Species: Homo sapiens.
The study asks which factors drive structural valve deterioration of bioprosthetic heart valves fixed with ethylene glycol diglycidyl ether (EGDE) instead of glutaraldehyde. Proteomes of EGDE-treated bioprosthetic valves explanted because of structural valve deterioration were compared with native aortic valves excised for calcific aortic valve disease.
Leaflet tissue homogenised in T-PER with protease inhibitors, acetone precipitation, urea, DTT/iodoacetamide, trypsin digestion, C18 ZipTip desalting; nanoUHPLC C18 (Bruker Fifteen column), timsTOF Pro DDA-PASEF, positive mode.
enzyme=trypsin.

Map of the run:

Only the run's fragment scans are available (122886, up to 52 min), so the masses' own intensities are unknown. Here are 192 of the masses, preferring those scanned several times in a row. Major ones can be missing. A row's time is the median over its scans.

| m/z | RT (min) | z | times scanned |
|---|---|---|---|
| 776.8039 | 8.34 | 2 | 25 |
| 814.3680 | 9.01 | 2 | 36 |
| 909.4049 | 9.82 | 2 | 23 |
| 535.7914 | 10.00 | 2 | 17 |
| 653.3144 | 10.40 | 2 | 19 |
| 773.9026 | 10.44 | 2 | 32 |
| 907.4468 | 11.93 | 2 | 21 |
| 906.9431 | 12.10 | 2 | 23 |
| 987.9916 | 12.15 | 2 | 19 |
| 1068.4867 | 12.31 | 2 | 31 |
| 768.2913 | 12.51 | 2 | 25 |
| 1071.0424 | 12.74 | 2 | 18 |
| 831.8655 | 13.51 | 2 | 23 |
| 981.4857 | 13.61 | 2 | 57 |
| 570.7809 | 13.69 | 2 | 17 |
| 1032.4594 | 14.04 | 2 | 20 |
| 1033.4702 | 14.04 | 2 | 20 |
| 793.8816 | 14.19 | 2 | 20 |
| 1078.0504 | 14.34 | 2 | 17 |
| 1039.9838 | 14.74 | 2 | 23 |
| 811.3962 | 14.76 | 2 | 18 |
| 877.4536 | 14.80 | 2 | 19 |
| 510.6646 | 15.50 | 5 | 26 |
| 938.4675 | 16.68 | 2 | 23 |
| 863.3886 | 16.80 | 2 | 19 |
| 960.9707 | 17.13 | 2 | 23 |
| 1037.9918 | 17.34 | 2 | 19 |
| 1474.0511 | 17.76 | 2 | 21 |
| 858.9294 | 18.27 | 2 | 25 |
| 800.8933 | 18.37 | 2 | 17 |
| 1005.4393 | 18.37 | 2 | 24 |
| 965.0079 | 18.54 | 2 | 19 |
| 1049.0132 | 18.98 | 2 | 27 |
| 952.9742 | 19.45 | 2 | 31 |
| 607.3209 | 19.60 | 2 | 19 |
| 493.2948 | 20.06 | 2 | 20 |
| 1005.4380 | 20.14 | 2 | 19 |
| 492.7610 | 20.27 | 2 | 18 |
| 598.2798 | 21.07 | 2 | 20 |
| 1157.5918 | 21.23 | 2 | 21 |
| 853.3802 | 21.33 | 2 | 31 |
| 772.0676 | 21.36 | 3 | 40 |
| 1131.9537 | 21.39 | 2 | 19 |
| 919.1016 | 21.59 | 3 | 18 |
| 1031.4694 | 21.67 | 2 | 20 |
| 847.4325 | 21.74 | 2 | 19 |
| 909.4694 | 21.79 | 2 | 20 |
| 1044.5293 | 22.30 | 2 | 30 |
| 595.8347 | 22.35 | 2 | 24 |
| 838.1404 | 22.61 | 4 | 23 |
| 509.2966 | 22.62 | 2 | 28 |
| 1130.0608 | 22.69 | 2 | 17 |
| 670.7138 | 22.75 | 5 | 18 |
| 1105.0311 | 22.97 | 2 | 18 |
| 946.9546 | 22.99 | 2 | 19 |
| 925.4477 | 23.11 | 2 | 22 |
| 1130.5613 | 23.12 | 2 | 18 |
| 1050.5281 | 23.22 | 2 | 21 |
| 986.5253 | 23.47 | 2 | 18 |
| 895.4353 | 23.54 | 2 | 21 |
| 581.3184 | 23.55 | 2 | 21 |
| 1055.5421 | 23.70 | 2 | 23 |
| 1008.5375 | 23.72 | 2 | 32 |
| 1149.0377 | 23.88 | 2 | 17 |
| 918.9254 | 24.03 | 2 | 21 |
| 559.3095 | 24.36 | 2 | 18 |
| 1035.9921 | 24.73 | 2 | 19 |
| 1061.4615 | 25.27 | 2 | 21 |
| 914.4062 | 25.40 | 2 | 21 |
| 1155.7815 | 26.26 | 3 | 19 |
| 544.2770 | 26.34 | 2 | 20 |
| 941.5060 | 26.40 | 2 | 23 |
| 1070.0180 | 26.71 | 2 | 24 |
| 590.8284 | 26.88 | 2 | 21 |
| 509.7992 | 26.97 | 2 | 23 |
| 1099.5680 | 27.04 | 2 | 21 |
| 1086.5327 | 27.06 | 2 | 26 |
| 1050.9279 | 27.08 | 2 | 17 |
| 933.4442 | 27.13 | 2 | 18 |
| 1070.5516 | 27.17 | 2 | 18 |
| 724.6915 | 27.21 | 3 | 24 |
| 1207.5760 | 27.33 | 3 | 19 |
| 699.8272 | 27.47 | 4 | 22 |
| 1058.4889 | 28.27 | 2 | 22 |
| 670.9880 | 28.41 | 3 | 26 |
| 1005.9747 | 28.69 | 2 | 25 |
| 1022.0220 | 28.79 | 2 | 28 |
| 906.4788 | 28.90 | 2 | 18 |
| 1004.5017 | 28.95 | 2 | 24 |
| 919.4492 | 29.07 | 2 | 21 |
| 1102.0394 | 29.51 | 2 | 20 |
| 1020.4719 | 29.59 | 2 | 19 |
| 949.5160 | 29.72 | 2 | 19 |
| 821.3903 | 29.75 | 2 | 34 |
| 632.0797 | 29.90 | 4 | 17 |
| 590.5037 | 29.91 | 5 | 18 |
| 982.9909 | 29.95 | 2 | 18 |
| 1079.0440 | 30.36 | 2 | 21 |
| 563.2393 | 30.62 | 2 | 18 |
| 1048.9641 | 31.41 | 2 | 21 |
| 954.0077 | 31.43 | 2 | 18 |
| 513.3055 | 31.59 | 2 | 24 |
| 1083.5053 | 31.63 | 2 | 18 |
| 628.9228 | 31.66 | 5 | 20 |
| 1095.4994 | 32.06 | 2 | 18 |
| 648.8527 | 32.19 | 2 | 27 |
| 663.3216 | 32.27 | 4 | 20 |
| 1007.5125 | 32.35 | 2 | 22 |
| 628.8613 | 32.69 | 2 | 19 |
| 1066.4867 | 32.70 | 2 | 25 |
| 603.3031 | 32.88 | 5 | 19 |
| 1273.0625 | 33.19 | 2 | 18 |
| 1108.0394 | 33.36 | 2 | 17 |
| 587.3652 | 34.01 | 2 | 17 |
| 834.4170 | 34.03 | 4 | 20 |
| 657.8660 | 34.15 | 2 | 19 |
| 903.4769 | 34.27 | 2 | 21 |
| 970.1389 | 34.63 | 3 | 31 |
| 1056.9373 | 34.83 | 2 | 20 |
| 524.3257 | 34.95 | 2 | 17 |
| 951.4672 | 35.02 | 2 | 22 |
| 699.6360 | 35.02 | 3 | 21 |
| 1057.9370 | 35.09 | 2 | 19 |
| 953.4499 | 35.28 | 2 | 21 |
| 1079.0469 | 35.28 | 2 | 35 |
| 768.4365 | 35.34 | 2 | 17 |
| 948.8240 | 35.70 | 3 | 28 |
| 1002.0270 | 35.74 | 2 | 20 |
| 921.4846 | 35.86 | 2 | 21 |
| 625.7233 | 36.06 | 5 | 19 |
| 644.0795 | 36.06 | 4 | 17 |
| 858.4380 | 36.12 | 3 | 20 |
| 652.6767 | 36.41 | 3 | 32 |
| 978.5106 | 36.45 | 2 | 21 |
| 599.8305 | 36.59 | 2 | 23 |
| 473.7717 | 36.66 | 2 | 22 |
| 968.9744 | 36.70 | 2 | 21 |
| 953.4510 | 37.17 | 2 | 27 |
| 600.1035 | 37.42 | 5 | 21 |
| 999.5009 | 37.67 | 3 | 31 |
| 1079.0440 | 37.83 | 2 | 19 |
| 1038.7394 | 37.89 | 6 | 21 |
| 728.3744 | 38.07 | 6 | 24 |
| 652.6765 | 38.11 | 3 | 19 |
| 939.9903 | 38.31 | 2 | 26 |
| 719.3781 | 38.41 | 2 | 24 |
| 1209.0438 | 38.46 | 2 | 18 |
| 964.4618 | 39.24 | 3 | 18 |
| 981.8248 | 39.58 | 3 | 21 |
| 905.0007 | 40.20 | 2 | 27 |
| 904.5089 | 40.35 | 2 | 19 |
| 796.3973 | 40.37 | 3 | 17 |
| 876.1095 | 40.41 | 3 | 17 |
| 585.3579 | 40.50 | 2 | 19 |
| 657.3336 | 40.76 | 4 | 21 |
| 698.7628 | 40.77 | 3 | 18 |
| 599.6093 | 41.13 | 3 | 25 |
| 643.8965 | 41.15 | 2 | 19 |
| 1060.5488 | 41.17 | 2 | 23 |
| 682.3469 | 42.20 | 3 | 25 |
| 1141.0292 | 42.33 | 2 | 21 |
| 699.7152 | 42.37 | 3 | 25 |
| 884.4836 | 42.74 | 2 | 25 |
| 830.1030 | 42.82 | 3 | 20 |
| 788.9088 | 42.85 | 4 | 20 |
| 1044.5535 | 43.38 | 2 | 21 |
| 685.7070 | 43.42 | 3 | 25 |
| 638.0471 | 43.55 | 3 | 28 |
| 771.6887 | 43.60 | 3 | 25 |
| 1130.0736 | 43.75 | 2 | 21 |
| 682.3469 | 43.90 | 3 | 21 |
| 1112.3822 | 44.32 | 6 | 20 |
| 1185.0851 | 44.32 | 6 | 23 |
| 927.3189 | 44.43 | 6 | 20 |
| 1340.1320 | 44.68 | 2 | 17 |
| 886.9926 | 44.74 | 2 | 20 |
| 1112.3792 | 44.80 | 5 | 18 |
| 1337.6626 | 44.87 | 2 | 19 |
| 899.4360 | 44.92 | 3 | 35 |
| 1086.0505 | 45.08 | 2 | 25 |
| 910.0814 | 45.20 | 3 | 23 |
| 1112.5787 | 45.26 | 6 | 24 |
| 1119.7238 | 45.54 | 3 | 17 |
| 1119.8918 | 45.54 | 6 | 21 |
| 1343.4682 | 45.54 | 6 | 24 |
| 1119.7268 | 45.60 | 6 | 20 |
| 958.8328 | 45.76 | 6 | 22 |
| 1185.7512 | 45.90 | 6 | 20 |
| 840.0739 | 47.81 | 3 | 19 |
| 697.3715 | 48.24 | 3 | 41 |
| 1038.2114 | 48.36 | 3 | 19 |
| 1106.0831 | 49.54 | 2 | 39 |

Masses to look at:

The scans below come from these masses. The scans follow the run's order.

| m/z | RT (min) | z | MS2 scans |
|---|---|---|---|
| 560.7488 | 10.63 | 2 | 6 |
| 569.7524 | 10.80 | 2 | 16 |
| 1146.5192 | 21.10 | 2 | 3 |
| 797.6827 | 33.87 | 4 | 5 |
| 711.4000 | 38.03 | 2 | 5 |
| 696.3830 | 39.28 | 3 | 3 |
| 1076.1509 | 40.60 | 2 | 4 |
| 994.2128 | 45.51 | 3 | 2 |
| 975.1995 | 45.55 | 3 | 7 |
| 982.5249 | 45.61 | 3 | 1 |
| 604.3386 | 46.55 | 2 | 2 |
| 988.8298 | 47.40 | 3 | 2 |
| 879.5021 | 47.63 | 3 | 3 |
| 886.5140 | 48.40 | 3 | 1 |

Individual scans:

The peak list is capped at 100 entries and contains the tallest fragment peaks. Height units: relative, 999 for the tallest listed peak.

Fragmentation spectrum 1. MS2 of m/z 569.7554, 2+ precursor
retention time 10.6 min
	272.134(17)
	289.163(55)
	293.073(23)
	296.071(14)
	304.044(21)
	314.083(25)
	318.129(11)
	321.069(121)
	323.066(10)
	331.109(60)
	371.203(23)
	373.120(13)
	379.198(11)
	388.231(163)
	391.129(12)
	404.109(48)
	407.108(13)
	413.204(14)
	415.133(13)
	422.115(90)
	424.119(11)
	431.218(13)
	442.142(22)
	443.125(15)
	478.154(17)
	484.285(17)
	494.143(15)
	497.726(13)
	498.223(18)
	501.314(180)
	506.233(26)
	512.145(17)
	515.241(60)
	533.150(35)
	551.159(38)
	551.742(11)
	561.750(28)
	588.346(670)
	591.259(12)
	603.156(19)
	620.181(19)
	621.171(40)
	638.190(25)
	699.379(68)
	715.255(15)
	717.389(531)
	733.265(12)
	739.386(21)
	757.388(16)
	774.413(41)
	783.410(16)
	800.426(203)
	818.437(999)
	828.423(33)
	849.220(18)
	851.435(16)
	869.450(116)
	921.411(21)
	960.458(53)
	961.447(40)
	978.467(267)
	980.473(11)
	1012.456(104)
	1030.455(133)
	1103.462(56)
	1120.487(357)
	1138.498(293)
Fragment assignments:
- 272.134: y2-NH3+
- 289.163: y2+
- 293.073: a2+
- 318.129: int(TES)
- 321.069: b2+
- 371.203: y3-NH3+
- 373.120: int(C[Carbamidomethyl]TE-H2O)
- 388.231: y3+
- 391.129: int(C[Carbamidomethyl]TE)
- 404.109: b3-H2O+
- 422.115: b3+
- 484.285: y4-NH3+
- 501.314: y4+
- 533.150: b4-H2O+
- 551.159: b4+
- 588.346: y5+
- 620.181: b5-H2O+
- 638.190: b5+
- 699.379: y6-H2O+
- 717.389: y6+
- 733.265: b6-H2O+
- 800.426: y7-H2O+
- 818.437: y7+
- 960.458: y8-H2O+
- 961.447: y8-NH3+
- 978.467: y8+
- 1138.498: parent+
Peptide call: C[Carbamidomethyl]C[Carbamidomethyl]TESLVNR (prob. 99%)

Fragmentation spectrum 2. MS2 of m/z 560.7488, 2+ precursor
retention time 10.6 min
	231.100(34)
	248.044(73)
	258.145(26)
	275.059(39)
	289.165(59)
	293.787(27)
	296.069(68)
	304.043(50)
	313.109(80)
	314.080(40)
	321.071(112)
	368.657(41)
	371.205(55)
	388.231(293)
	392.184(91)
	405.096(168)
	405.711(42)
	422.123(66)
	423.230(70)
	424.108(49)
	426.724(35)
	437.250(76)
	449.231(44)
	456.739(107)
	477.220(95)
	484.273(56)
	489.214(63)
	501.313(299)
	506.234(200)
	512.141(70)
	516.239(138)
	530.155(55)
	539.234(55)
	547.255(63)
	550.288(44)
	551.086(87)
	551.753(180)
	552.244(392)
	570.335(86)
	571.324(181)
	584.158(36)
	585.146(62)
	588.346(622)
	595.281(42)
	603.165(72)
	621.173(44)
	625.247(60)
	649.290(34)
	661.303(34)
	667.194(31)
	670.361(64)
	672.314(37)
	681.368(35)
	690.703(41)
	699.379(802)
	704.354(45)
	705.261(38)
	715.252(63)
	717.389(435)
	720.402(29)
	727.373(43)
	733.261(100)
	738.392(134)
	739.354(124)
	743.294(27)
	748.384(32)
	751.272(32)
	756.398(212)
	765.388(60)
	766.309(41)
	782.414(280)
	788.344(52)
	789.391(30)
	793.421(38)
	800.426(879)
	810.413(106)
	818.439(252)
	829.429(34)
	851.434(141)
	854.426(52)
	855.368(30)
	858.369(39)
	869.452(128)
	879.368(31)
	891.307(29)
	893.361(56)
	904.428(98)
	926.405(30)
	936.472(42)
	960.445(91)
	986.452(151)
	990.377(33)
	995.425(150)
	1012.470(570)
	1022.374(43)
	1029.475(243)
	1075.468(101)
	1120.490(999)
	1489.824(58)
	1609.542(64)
Compared with scan 1, the neutral mass is about 18.01 Da lighter. Recurring here: that scan's b2+, b3+, y2+, y3+, y4+ and y5+. Shifted by that mass: that scan's y6+ to 699.379, y7+ to 800.426, y8+ to 960.445.
Fragment assignments:
- 289.165: y2+
- 321.071: b2+
- 371.205: y3-NH3+
- 388.231: y3+
- 422.123: b3+
- 501.313: y4+
- 551.753: parent-H2O++
- 552.244: parent-NH3++
- 570.335: y5-H2O+
- 571.324: y5-NH3+
- 588.346: y5+
- 681.368: y6-H2O+
- 699.379: y6+
- 715.252: b6-H2O+
- 733.261: b6+
- 782.414: y7-H2O+
- 800.426: y7+
- 960.445: y8+
- 1120.490: parent+
Peptide call: C[Carbamidomethyl]C[Carbamidomethyl]TE[Dehydrated]SLVNR (prob. 85%)

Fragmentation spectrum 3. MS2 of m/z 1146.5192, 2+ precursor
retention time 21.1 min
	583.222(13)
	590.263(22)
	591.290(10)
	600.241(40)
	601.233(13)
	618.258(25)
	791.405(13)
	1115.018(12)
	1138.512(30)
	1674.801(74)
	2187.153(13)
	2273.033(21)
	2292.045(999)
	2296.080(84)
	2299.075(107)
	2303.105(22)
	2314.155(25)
Fragment assignments:
- 590.263: a5+
- 591.290: y5+
- 600.241: b5-H2O+
- 601.233: b5-NH3+
- 618.258: b5+
- 791.405: y7+
- 1674.801: y15+
- 2292.045: parent+
Peptide call: QEC[Carbamidomethyl]SIPVC[Carbamidomethyl]GQDQVTVAM[Oxidation]TPR (prob. 60%)

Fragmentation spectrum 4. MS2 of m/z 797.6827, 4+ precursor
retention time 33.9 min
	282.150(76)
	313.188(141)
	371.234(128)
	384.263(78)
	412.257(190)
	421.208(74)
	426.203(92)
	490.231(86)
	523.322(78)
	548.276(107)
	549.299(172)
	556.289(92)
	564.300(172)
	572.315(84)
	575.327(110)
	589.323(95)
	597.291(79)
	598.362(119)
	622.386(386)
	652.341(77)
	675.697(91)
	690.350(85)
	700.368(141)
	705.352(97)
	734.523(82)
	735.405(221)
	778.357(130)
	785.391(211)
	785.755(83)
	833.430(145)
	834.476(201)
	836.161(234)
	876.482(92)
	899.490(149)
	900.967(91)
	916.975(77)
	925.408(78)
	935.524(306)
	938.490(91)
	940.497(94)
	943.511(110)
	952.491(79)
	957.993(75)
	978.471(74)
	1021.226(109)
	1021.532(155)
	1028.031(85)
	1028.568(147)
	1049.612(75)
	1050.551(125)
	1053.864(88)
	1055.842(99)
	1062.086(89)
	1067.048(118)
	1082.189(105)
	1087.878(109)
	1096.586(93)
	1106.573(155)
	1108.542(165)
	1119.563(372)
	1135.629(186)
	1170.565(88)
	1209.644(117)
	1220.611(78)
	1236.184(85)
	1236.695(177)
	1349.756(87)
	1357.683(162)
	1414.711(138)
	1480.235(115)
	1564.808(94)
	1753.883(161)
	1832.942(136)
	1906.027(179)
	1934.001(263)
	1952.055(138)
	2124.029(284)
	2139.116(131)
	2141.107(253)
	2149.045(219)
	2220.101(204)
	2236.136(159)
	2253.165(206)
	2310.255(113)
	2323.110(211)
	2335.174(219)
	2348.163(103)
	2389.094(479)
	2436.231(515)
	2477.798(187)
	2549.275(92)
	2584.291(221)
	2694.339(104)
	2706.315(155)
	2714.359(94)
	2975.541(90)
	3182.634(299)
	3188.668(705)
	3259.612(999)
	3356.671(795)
Fragment assignments:
- 564.300: b10++
- 589.323: y5-NH3+
- 735.405: y6+
- 834.476: y7+
- 935.524: y8+
- 1135.629: y10+
- 1236.184: y22++
- 1236.695: y11+
- 1349.756: y12+
- 1934.001: b17-H2O+
- 1952.055: b17+
- 2236.136: b20-NH3+
- 2253.165: b20+
Peptide call: KQTAC[Carbamidomethyl]KPEIAYAYKVSITSITVENVFVK (prob. 90%)

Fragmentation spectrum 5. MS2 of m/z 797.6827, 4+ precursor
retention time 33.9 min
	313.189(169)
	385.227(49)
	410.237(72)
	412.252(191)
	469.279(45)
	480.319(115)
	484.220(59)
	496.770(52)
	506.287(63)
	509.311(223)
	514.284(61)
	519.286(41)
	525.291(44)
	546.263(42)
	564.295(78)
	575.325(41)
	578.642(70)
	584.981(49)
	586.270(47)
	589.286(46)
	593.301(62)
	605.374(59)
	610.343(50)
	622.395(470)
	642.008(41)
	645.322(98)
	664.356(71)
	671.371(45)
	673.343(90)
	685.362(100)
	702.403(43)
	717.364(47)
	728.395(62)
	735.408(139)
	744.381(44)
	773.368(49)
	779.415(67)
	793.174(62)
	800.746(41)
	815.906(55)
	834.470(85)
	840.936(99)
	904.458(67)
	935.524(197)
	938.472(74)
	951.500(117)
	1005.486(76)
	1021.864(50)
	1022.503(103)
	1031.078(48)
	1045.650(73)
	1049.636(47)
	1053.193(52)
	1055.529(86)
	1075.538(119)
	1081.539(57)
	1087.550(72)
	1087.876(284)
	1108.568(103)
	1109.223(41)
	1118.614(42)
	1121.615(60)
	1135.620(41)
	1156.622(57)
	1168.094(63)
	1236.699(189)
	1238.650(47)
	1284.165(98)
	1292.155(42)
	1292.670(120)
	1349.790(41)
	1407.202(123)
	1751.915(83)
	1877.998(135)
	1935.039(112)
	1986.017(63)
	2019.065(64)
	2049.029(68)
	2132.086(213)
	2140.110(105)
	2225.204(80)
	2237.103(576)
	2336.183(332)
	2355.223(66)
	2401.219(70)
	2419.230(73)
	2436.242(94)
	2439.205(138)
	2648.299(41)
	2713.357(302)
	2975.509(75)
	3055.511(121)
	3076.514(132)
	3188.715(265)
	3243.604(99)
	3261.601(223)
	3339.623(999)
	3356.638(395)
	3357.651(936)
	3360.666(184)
Same precursor as scan 4 and at about the same time. The peaks in common include scan 4's b10++, y6+, y7+, y8+, y10+ and y11+.
Fragment assignments:
- 564.295: b10++
- 589.286: b5+
- 610.343: y11-NH3++
- 717.364: b6+
- 735.408: y6+
- 793.174: parent-H2O++++
- 834.470: y7+
- 935.524: y8+
- 1031.078: y18++
- 1118.614: y10-NH3+
- 1135.620: y10+
- 1236.699: y11+
- 1349.790: y12+
- 1751.915: b15+
- 1935.039: b17-NH3+
- 2140.110: b19+
- 2436.242: b22-NH3+
Peptide call: KQTAC[Carbamidomethyl]KPEIAYAYKVSITSITVENVFVK (prob. 90%)

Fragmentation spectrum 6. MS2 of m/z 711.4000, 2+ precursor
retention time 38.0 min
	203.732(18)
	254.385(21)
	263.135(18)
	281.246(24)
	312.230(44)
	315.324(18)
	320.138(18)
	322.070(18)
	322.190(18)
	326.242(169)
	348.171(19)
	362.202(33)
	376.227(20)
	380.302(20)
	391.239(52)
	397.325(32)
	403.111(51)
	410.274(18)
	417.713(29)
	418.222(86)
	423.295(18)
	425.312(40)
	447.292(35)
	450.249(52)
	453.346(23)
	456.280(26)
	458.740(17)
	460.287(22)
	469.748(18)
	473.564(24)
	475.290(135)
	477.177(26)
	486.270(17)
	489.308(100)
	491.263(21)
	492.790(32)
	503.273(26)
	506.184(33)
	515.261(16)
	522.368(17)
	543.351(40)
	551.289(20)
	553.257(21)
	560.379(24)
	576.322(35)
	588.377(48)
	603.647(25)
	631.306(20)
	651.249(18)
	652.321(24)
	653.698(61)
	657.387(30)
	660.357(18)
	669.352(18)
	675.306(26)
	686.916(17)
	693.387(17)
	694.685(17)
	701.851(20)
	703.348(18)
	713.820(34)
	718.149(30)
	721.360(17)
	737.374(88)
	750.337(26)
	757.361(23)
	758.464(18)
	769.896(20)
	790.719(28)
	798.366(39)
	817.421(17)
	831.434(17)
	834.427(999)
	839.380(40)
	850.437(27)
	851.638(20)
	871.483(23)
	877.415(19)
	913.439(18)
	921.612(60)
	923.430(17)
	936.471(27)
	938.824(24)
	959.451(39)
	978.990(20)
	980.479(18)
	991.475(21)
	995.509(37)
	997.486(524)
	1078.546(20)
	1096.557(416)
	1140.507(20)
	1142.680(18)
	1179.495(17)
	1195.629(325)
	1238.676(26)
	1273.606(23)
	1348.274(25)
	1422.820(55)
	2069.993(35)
Fragment assignments:
- 312.230: int(LVV)
- 322.190: y2+
- 326.242: b3+
- 417.713: y6++
- 425.312: b4+
- 450.249: y3+
- 475.290: int(LVVY)
- 551.289: y4+
- 560.379: a5+
- 588.377: b5+
- 669.352: int(PWTQR)
- 737.374: y5+
- 834.427: y6+
- 980.479: y7-NH3+
- 997.486: y7+
- 1078.546: y8-H2O+
- 1096.557: y8+
- 1195.629: y9+
Peptide call: LLVVYPWTQRF (prob. 99%)

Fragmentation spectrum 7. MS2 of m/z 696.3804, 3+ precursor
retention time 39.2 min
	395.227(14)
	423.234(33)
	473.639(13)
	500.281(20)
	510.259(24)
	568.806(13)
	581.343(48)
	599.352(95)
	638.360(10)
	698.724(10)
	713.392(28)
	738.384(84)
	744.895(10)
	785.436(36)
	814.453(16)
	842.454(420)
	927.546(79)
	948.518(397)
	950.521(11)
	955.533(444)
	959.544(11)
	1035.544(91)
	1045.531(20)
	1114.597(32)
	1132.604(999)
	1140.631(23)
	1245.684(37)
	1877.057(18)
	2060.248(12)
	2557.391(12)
Fragment assignments:
- 395.227: int(IPSP)
- 423.234: y3+
- 500.281: b4+
- 510.259: int(PSPID)
- 581.343: b5-H2O+
- 599.352: b5+
- 738.384: y6+
- 744.895: y13++
- 785.436: b6+
- 814.453: a7+
- 842.454: b7+
- 927.546: a8+
- 948.518: y8+
- 955.533: b8+
- 1035.544: y9+
- 1114.597: y10-H2O+
- 1132.604: y10+
- 1245.684: y11+
Peptide call: RITEVWGIPSPIDTVFTR (prob. 99%)

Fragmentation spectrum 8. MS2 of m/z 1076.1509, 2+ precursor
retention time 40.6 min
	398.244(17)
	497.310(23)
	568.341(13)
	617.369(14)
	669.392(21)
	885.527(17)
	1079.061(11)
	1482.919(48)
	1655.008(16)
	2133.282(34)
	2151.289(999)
Fragment assignments:
- 398.244: b3+
- 497.310: b4+
- 568.341: b5+
- 617.369: y5+
- 669.392: b6+
- 1482.919: y13+
- 1655.008: y15+
Peptide call: [Carbamidomethyl]-LNLVATPLFLKPGIPYPIK (prob. 35%)

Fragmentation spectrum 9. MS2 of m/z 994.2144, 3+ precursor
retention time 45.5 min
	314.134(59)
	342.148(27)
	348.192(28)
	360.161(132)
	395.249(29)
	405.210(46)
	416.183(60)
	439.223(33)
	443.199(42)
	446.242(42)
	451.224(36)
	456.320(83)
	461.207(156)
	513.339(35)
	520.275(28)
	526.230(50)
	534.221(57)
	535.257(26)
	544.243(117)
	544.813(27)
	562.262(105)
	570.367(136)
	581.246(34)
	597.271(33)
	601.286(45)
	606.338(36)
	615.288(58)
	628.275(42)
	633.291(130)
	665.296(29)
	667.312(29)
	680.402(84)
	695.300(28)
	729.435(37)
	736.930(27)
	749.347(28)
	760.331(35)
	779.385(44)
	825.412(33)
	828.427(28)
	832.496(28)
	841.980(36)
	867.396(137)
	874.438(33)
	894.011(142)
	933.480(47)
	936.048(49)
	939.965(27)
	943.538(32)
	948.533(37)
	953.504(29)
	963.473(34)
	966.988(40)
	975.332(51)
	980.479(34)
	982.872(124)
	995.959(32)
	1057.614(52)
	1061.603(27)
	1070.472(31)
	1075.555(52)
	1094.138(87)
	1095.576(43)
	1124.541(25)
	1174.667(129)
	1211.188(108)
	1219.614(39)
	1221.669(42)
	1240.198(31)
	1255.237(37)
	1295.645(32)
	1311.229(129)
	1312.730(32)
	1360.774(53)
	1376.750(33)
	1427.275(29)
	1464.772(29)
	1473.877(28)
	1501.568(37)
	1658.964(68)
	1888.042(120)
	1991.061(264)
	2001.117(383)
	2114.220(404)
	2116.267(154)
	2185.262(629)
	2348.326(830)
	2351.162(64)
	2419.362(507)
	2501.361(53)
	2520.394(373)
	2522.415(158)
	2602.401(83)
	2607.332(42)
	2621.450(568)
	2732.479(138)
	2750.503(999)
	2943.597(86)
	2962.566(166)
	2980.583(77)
Fragment assignments:
- 342.148: b3-H2O+
- 348.192: int(YAL)
- 360.161: b3+
- 443.199: b4-H2O+
- 456.320: y4+
- 461.207: b4+
- 544.243: b5-H2O+
- 562.262: b5+
- 570.367: y5+
- 615.288: b6-H2O+
- 633.291: b6+
- 736.930: y12++
- 832.496: y7+
- 841.980: y14-NH3++
- 867.396: b8+
- 894.011: y15++
- 980.479: b9+
- 1057.614: y18++
- 1075.555: b10-H2O+
- 1174.667: y20++
- 1311.229: y23++
- 1888.042: y16+
- 2001.117: y17+
- 2114.220: y18+
- 2185.262: y19+
- 2348.326: y20+
- 2419.362: y21+
- 2520.394: y22+
- 2621.450: y23+
- 2732.479: y24-H2O+
- 2750.503: y24+
Peptide call: MVETTAYALLTSLNLKD[Carbamidomethyl]INYVNPVIK (prob. 25%); or MVETTAYALLTSLNLK[Carbamidomethyl]DINYVNPVIK (prob. 10%)
The fragments leave the site open.

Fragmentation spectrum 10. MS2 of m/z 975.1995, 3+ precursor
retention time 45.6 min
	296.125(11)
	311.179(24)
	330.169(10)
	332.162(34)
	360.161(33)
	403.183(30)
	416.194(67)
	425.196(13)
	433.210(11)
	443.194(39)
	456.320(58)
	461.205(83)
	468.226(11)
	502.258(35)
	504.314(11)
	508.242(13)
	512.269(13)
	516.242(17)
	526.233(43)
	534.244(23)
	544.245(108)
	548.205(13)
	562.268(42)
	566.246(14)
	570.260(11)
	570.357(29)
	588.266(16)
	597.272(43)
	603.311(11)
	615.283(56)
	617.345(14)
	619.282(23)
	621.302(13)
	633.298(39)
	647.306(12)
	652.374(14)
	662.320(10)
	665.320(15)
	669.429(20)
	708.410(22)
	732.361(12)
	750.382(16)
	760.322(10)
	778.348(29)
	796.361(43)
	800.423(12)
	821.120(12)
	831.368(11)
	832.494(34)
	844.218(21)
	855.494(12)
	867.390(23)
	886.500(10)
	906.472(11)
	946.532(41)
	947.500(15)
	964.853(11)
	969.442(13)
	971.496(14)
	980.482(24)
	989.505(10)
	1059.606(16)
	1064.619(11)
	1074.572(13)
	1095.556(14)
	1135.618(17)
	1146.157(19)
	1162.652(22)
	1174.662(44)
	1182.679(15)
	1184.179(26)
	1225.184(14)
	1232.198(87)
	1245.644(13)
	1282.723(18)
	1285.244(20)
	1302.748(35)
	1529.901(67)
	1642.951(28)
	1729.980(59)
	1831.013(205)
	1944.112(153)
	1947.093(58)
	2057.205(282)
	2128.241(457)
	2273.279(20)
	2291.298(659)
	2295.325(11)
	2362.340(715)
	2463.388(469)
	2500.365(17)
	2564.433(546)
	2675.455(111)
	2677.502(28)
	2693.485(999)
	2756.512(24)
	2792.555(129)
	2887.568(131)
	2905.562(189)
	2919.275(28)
Fragment assignments:
- 330.169: int(VET)
- 332.162: a3+
- 360.161: b3+
- 403.183: int(ETTA)
- 433.210: a4+
- 443.194: b4-H2O+
- 456.320: y4+
- 461.205: b4+
- 544.245: b5-H2O+
- 570.357: y5+
- 615.283: b6-H2O+
- 633.298: b6+
- 669.429: y6+
- 708.410: y12++
- 778.348: b7-H2O+
- 796.361: b7+
- 832.494: y7+
- 867.390: b8+
- 946.532: y8+
- 980.482: b9+
- 1059.606: y9+
- 1064.619: y19++
- 1146.157: y20++
- 1174.662: y10+
- 1232.198: y22++
- 1282.723: y23++
- 1302.748: y11+
- 1642.951: y14+
- 1729.980: y15+
- 1831.013: y16+
- 1944.112: y17+
- 2057.205: y18+
- 2128.241: y19+
- 2273.279: y20-H2O+
- 2291.298: y20+
- 2362.340: y21+
- 2463.388: y22+
- 2564.433: y23+
- 2675.455: y24-H2O+
- 2693.485: y24+
- 2792.555: y25+
Peptide call: MVETTAYALLTSLNLKDINYVNPVIK (prob. 99%)

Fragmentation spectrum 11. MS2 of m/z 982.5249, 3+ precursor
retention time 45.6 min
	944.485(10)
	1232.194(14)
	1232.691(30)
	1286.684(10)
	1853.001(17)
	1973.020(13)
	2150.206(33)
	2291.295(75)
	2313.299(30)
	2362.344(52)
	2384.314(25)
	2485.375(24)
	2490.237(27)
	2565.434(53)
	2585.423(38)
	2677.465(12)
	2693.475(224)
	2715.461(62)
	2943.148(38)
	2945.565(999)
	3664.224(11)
Fragment assignments: -
Peptide call: no reliable match

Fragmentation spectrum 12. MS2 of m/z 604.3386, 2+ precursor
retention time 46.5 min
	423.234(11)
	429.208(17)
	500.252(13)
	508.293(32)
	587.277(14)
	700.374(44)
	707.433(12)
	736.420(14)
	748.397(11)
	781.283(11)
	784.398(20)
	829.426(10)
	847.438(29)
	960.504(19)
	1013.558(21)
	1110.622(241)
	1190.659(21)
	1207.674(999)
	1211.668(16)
Fragment assignments:
- 429.208: b4+
- 500.252: b5+
- 587.277: b6+
- 700.374: b7+
- 829.426: b8-H2O+
- 847.438: b8+
- 960.504: b9+
- 1013.558: y9+
- 1110.622: y10+
- 1207.674: parent+
Peptide call: PPSFASIFLTK (prob. 99%)

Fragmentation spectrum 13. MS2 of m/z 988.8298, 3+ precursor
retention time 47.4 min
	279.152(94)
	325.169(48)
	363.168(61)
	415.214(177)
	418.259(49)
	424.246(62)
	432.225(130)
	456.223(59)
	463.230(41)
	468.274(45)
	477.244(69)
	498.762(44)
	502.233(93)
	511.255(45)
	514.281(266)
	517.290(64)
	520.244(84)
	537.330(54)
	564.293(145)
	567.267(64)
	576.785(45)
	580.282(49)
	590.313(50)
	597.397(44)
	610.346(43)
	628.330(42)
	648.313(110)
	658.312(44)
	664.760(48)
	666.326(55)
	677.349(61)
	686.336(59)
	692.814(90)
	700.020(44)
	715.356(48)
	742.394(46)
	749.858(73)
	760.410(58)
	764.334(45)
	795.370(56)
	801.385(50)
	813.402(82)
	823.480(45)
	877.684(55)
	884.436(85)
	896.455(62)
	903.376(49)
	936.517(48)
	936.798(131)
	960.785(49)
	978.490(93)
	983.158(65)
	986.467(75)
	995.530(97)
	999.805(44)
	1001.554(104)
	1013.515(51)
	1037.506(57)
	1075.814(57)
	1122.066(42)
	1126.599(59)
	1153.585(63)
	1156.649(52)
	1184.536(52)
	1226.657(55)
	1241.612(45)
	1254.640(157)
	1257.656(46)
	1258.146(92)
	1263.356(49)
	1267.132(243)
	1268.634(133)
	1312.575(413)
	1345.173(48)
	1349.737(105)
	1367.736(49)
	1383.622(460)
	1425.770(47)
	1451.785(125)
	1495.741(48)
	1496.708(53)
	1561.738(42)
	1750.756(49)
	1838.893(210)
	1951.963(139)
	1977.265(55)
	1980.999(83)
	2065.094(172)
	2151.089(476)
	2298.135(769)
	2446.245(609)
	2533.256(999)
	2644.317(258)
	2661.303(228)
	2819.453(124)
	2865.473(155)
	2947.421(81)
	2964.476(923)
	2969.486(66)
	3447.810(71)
Fragment assignments:
- 363.168: int(FQS)
- 415.214: y3+
- 432.225: b4+
- 502.233: b5-NH3+
- 514.281: y4+
- 576.785: y9++
- 648.313: b6-H2O+
- 666.326: b6+
- 760.410: y6+
- 795.370: b7-H2O+
- 813.402: b7+
- 884.436: y15++
- 936.798: y24+++
- 983.158: parent-NH3+++
- 1013.515: b9+
- 1126.599: b10+
- 1226.657: a12+
- 1254.640: b12+
- 1258.146: y22-H2O++
- 1267.132: y22++
- 1312.575: y10+
- 1349.737: b13-H2O+
- 1367.736: b13+
- 1383.622: y11+
- 1451.785: b14-NH3+
- 1496.708: y12+
- 1838.893: y16+
- 1951.963: y17+
- 2065.094: y18+
- 2446.245: y21+
- 2533.256: y22+
- 2644.317: y23-NH3+
- 2661.303: y23+
- 2964.476: parent+
Peptide call: VGFQSFFSLIAGLTIAC[Carbamidomethyl]NDYFVVHMK (prob. 99%)

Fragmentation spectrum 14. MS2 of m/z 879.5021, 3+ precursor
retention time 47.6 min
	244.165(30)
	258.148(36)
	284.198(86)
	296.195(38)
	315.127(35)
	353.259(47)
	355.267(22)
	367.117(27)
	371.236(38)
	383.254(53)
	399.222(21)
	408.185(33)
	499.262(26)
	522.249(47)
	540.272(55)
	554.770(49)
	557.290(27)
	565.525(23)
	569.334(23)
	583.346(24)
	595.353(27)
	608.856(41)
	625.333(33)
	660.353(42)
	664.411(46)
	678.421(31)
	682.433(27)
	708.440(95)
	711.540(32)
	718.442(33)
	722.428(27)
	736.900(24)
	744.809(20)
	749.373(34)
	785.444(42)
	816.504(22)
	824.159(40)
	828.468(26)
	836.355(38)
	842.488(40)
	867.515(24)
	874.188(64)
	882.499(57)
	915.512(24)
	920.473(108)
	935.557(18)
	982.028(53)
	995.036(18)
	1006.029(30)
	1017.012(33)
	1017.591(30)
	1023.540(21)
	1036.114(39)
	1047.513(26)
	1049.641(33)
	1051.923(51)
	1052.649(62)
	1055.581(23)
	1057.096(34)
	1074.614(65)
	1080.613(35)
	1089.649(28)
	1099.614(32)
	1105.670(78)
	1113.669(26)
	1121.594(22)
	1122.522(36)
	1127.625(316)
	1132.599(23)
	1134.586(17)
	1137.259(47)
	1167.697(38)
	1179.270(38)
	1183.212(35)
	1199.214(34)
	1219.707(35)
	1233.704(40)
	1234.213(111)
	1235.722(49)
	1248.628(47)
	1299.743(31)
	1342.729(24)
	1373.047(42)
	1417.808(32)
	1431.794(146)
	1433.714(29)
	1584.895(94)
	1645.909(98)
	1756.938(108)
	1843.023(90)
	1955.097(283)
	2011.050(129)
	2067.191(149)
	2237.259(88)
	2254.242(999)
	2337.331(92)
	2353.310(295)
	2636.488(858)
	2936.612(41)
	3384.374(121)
Fragment assignments:
- 244.165: y2+
- 284.198: b3+
- 399.222: int(LVGE)
- 569.334: b6+
- 595.353: y5+
- 664.411: b7-H2O+
- 708.440: y6+
- 842.488: y15++
- 935.557: y8+
- 1052.649: b11+
- 1105.670: y10+
- 1127.625: y21++
- 1233.704: y23++
- 1234.213: y23++ M+1
- 1584.895: y14+
- 1955.097: y18+
- 2254.242: y21+
- 2353.310: y22+
- 2636.488: parent+
Peptide call: GLLVGEILSAVLSQEGINILTHLPK plus a sodium ion in place of a proton (+21.982 Da), site not determined (prob. 90%)

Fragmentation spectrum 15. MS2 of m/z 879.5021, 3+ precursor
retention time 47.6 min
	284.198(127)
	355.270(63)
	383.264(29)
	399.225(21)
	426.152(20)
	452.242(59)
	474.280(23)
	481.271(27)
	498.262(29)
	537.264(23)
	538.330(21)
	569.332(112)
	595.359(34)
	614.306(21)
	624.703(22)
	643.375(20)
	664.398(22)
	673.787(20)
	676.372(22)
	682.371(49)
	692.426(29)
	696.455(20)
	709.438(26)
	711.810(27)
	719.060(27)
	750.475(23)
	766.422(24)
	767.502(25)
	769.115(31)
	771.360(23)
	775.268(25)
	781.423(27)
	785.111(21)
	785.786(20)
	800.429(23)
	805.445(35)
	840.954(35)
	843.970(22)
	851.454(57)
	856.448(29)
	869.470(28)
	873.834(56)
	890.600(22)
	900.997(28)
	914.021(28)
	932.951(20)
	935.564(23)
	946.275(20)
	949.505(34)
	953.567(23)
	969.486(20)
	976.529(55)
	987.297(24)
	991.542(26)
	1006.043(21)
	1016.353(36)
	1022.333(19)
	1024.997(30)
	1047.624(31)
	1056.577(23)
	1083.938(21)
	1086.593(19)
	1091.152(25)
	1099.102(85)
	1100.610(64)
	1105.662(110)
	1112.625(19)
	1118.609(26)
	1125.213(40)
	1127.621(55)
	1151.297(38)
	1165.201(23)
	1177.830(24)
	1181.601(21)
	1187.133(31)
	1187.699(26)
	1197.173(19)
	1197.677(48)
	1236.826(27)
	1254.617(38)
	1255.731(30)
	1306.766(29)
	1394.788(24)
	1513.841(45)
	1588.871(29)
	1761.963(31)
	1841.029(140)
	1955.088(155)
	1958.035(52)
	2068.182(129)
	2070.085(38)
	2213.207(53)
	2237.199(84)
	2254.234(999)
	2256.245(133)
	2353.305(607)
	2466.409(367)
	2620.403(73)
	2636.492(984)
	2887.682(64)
Same precursor as scan 14 and at about the same time. The peaks in common include that scan's b6+, y5+, y8+, y10+, y18+, y21+, y21++ and y22+.
Fragment assignments:
- 284.198: b3+
- 355.270: a4+
- 383.264: b4+
- 399.225: int(LVGE)
- 569.332: b6+
- 595.359: y5+
- 664.398: b7-H2O+
- 785.111: y22+++
- 869.470: y16-NH3++
- 873.834: parent-NH3+++
- 935.564: y8+
- 953.567: b10+
- 1099.102: y20++
- 1105.662: y10+
- 1118.609: y21-H2O++
- 1127.621: y21++
- 1197.173: b23++
- 1197.677: b23++ M+1
- 1513.841: b15-H2O+
- 1588.871: b16+
- 1955.088: y18+
- 2068.182: y19+
- 2237.199: y21-NH3+
- 2254.234: y21+
- 2353.305: y22+
- 2466.409: y23+
- 2636.492: parent+
Peptide call: GLLVGEILSAVLSQEGINILTHLPK + a sodium ion in place of a proton (+21.982 Da) (site open) (prob. 90%)

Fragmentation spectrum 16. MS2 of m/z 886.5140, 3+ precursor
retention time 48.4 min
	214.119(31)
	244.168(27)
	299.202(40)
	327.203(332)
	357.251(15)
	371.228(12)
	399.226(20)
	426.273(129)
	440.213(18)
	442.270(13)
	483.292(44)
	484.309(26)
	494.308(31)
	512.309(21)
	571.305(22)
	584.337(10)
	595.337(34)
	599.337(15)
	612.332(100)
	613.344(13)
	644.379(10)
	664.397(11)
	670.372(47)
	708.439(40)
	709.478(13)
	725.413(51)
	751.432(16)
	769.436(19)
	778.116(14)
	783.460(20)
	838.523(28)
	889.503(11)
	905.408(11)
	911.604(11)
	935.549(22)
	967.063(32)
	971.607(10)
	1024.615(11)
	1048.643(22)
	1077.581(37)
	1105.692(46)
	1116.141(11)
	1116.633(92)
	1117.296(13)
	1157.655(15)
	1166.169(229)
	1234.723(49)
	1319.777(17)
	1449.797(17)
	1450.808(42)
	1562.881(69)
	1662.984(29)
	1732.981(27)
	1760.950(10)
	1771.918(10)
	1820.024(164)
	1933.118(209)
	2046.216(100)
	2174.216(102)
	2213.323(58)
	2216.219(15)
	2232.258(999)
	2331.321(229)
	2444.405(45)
Against scan 14, the neutral mass is about 21.04 Da heavier. Shared peaks include scan 14's y2+, y6+, y8+ and y10+.
Fragment assignments:
- 214.119: b2+
- 244.168: y2+
- 299.202: a3+
- 327.203: b3+
- 357.251: y3+
- 371.228: int(LSAV)
- 399.226: int(LVGE)
- 426.273: b4+
- 483.292: b5+
- 494.308: y4+
- 584.337: a6+
- 612.332: b6+
- 708.439: y6+
- 725.413: b7+
- 935.549: y8+
- 967.063: y18++
- 1048.643: y9+
- 1105.692: y10+
- 1116.633: y21++
- 1157.655: y22-NH3++
- 1166.169: y22++
- 1234.723: y11+
- 1449.797: y13+
- 1562.881: y14+
- 1732.981: y16+
- 1820.024: y17+
- 1933.118: y18+
- 2046.216: y19+
- 2232.258: y21+
- 2331.321: y22+
- 2444.405: y23+
Peptide call: [Carbamyl]-GLLVGEILSAVLSQEGINILTHLPK (prob. 90%)

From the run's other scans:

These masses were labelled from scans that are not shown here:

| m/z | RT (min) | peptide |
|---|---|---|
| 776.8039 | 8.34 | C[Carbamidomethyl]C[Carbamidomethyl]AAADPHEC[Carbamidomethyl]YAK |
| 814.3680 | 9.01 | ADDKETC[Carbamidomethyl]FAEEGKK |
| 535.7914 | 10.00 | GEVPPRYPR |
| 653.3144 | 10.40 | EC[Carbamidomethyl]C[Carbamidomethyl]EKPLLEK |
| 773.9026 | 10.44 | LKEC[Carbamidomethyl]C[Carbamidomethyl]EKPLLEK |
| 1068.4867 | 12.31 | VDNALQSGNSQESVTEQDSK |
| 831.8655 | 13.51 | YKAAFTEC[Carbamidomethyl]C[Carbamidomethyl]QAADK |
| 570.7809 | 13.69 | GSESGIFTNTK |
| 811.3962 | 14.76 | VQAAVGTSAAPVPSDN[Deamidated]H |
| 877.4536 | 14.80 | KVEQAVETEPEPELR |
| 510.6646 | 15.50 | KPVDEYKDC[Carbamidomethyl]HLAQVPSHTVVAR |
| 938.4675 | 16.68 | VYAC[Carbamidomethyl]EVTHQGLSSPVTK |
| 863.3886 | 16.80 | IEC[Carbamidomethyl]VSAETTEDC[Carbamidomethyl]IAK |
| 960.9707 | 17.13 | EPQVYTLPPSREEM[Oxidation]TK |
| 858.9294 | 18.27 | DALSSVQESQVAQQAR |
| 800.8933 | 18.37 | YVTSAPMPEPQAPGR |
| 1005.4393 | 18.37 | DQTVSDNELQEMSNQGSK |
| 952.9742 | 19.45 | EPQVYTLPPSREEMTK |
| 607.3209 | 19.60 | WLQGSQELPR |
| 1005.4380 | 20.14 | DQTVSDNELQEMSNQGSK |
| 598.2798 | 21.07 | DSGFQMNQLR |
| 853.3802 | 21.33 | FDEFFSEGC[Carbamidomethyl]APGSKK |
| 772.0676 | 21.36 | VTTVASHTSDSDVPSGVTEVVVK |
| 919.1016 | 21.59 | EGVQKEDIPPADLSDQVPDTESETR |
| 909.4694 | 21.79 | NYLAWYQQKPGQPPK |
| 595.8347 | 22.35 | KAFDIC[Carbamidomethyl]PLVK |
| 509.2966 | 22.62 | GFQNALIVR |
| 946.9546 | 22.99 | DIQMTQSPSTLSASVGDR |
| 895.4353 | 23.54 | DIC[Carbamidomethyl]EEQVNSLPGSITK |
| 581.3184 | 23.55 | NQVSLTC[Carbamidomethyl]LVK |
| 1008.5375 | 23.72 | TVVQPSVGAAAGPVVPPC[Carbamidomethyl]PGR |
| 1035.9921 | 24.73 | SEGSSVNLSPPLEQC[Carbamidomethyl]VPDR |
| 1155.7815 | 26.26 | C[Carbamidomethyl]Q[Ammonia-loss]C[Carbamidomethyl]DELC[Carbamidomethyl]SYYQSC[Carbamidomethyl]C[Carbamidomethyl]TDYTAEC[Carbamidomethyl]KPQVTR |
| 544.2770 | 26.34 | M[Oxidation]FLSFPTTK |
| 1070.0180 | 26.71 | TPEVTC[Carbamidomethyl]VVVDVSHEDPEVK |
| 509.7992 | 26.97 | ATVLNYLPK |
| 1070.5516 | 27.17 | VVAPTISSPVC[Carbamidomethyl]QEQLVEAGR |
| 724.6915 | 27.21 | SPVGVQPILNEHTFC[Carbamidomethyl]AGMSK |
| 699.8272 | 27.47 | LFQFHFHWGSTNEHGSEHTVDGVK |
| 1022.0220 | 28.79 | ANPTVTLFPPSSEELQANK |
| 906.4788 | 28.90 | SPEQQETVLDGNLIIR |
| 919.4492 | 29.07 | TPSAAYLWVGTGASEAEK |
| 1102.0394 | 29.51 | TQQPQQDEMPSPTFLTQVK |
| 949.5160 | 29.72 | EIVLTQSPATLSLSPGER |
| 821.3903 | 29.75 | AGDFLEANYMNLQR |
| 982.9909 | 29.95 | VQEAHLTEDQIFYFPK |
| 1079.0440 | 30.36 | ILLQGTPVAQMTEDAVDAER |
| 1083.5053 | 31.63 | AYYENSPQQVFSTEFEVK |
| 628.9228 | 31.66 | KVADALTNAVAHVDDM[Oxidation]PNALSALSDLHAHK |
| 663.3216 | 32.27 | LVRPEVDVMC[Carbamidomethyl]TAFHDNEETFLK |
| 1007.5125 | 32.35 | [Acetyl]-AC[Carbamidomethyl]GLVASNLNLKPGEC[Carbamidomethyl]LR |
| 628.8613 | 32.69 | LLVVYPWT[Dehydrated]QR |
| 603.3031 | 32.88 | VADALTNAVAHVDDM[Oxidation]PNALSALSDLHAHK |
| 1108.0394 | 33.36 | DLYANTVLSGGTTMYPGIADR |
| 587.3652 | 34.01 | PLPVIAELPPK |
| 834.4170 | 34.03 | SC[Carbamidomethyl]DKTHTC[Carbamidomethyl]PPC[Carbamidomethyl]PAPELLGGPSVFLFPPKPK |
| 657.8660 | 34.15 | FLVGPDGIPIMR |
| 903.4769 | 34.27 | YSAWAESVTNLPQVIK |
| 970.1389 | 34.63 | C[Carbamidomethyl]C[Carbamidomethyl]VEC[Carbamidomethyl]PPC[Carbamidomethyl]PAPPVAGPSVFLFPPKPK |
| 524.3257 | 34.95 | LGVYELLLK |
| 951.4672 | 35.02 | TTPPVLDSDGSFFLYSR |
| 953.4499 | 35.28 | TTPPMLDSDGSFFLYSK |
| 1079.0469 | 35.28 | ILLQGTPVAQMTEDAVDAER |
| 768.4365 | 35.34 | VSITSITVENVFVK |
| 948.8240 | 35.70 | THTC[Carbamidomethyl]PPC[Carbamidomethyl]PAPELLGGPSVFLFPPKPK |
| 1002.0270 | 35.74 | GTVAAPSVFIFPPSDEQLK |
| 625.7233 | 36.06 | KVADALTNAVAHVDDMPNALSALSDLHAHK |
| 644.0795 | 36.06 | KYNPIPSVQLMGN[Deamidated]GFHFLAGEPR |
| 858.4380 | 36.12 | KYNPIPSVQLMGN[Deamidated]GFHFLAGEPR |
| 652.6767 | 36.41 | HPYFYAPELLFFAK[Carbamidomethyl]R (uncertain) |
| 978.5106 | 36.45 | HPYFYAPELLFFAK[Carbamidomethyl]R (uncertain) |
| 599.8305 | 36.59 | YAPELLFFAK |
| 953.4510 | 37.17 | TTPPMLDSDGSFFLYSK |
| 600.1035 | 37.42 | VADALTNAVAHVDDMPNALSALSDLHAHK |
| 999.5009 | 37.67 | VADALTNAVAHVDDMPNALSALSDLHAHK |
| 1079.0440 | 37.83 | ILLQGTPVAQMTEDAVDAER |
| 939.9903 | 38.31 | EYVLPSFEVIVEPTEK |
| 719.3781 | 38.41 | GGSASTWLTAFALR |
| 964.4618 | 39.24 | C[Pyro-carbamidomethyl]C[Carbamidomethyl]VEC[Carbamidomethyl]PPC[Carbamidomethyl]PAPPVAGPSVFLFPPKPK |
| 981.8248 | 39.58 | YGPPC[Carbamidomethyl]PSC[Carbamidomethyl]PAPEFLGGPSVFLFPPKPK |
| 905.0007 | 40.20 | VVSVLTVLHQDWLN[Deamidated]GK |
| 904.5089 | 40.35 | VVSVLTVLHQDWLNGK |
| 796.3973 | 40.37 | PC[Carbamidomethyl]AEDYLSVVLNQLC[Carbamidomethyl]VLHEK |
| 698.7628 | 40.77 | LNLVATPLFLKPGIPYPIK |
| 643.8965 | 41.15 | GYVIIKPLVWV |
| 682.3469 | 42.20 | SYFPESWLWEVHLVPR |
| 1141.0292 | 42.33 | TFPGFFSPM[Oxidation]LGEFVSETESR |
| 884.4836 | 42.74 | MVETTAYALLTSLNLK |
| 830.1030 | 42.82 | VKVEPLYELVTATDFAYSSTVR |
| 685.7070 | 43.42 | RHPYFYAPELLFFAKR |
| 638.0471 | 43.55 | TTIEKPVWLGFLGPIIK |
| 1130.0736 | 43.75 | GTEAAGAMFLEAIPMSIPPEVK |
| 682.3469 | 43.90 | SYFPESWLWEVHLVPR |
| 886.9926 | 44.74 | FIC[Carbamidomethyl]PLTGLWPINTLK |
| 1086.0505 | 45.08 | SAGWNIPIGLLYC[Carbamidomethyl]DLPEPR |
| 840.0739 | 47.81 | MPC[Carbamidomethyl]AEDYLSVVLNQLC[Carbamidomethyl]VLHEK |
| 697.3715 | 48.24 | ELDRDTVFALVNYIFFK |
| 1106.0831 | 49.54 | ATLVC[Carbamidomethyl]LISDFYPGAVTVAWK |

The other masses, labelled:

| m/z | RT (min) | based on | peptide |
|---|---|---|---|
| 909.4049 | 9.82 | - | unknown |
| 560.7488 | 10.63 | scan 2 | C[Carbamidomethyl]C[Carbamidomethyl]TE[Dehydrated]SLVNR |
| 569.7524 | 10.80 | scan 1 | C[Carbamidomethyl]C[Carbamidomethyl]TESLVNR |
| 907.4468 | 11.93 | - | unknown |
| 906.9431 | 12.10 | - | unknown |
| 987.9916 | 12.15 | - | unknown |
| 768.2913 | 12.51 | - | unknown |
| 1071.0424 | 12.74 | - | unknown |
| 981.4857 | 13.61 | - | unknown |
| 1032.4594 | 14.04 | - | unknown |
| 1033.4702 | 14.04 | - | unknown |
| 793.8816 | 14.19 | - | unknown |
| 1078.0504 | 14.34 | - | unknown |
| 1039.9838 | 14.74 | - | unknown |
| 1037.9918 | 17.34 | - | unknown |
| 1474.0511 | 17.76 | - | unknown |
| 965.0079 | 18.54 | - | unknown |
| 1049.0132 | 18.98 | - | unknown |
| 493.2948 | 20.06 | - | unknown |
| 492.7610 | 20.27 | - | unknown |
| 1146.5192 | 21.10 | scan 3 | QEC[Carbamidomethyl]SIPVC[Carbamidomethyl]GQDQVTVAM[Oxidation]TPR (uncertain) |
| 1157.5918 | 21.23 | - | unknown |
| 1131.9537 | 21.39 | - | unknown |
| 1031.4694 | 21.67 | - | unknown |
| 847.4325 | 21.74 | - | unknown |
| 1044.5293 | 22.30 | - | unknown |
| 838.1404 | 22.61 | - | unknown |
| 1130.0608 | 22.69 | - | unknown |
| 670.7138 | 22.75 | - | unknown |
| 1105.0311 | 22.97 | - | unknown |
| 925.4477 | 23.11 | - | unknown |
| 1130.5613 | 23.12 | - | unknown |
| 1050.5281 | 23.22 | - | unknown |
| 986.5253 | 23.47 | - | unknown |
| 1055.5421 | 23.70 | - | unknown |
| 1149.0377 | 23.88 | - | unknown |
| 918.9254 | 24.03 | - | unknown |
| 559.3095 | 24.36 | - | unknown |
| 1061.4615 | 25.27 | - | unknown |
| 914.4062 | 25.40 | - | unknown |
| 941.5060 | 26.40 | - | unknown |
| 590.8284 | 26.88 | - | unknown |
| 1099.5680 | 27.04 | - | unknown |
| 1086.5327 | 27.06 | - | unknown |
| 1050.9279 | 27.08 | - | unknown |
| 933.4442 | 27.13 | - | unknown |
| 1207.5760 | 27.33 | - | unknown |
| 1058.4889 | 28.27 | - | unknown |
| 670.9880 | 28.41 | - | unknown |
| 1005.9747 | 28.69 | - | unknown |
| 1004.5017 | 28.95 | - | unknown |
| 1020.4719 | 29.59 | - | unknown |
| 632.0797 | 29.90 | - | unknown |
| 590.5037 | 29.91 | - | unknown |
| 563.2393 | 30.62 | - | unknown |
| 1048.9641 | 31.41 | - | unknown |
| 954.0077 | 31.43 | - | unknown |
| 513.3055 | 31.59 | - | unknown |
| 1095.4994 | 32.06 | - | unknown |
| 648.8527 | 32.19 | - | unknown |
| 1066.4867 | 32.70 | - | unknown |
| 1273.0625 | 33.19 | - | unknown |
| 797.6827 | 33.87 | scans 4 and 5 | KQTAC[Carbamidomethyl]KPEIAYAYKVSITSITVENVFVK |
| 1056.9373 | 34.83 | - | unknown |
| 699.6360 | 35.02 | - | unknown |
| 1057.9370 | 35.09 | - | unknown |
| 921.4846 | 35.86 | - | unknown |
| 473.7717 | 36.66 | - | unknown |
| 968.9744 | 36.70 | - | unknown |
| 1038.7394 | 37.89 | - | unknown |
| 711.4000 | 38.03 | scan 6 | LLVVYPWTQRF |
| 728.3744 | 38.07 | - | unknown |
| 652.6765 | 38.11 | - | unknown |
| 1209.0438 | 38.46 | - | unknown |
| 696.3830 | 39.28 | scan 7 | RITEVWGIPSPIDTVFTR |
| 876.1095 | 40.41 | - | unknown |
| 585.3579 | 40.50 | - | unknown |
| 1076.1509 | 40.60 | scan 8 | [Carbamidomethyl]-LNLVATPLFLKPGIPYPIK (only a guess) |
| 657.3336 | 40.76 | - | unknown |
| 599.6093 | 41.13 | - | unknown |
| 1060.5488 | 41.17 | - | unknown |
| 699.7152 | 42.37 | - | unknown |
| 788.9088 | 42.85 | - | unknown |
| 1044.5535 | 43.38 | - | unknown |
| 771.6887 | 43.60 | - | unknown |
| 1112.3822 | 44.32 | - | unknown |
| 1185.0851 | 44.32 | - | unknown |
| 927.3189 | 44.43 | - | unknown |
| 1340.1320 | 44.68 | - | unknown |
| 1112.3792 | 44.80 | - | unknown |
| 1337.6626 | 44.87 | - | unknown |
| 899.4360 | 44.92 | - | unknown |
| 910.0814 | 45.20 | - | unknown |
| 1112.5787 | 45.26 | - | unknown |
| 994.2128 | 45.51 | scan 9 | MVETTAYALLTSLNLKD[Carbamidomethyl]INYVNPVIK (only a guess) |
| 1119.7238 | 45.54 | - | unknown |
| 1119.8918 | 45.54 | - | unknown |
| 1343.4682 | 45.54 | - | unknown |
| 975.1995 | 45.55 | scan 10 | MVETTAYALLTSLNLKDINYVNPVIK |
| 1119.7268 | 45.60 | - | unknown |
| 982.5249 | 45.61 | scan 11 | unknown |
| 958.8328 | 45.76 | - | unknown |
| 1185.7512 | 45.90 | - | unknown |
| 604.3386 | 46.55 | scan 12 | PPSFASIFLTK |
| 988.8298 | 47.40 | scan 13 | VGFQSFFSLIAGLTIAC[Carbamidomethyl]NDYFVVHMK |
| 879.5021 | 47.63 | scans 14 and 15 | GLLVGEILSAVLSQEGINILTHLPK and a sodium ion in place of a proton (+21.982 Da), position not fixed by the fragments |
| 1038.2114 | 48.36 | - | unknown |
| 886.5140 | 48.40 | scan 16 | [Carbamyl]-GLLVGEILSAVLSQEGINILTHLPK |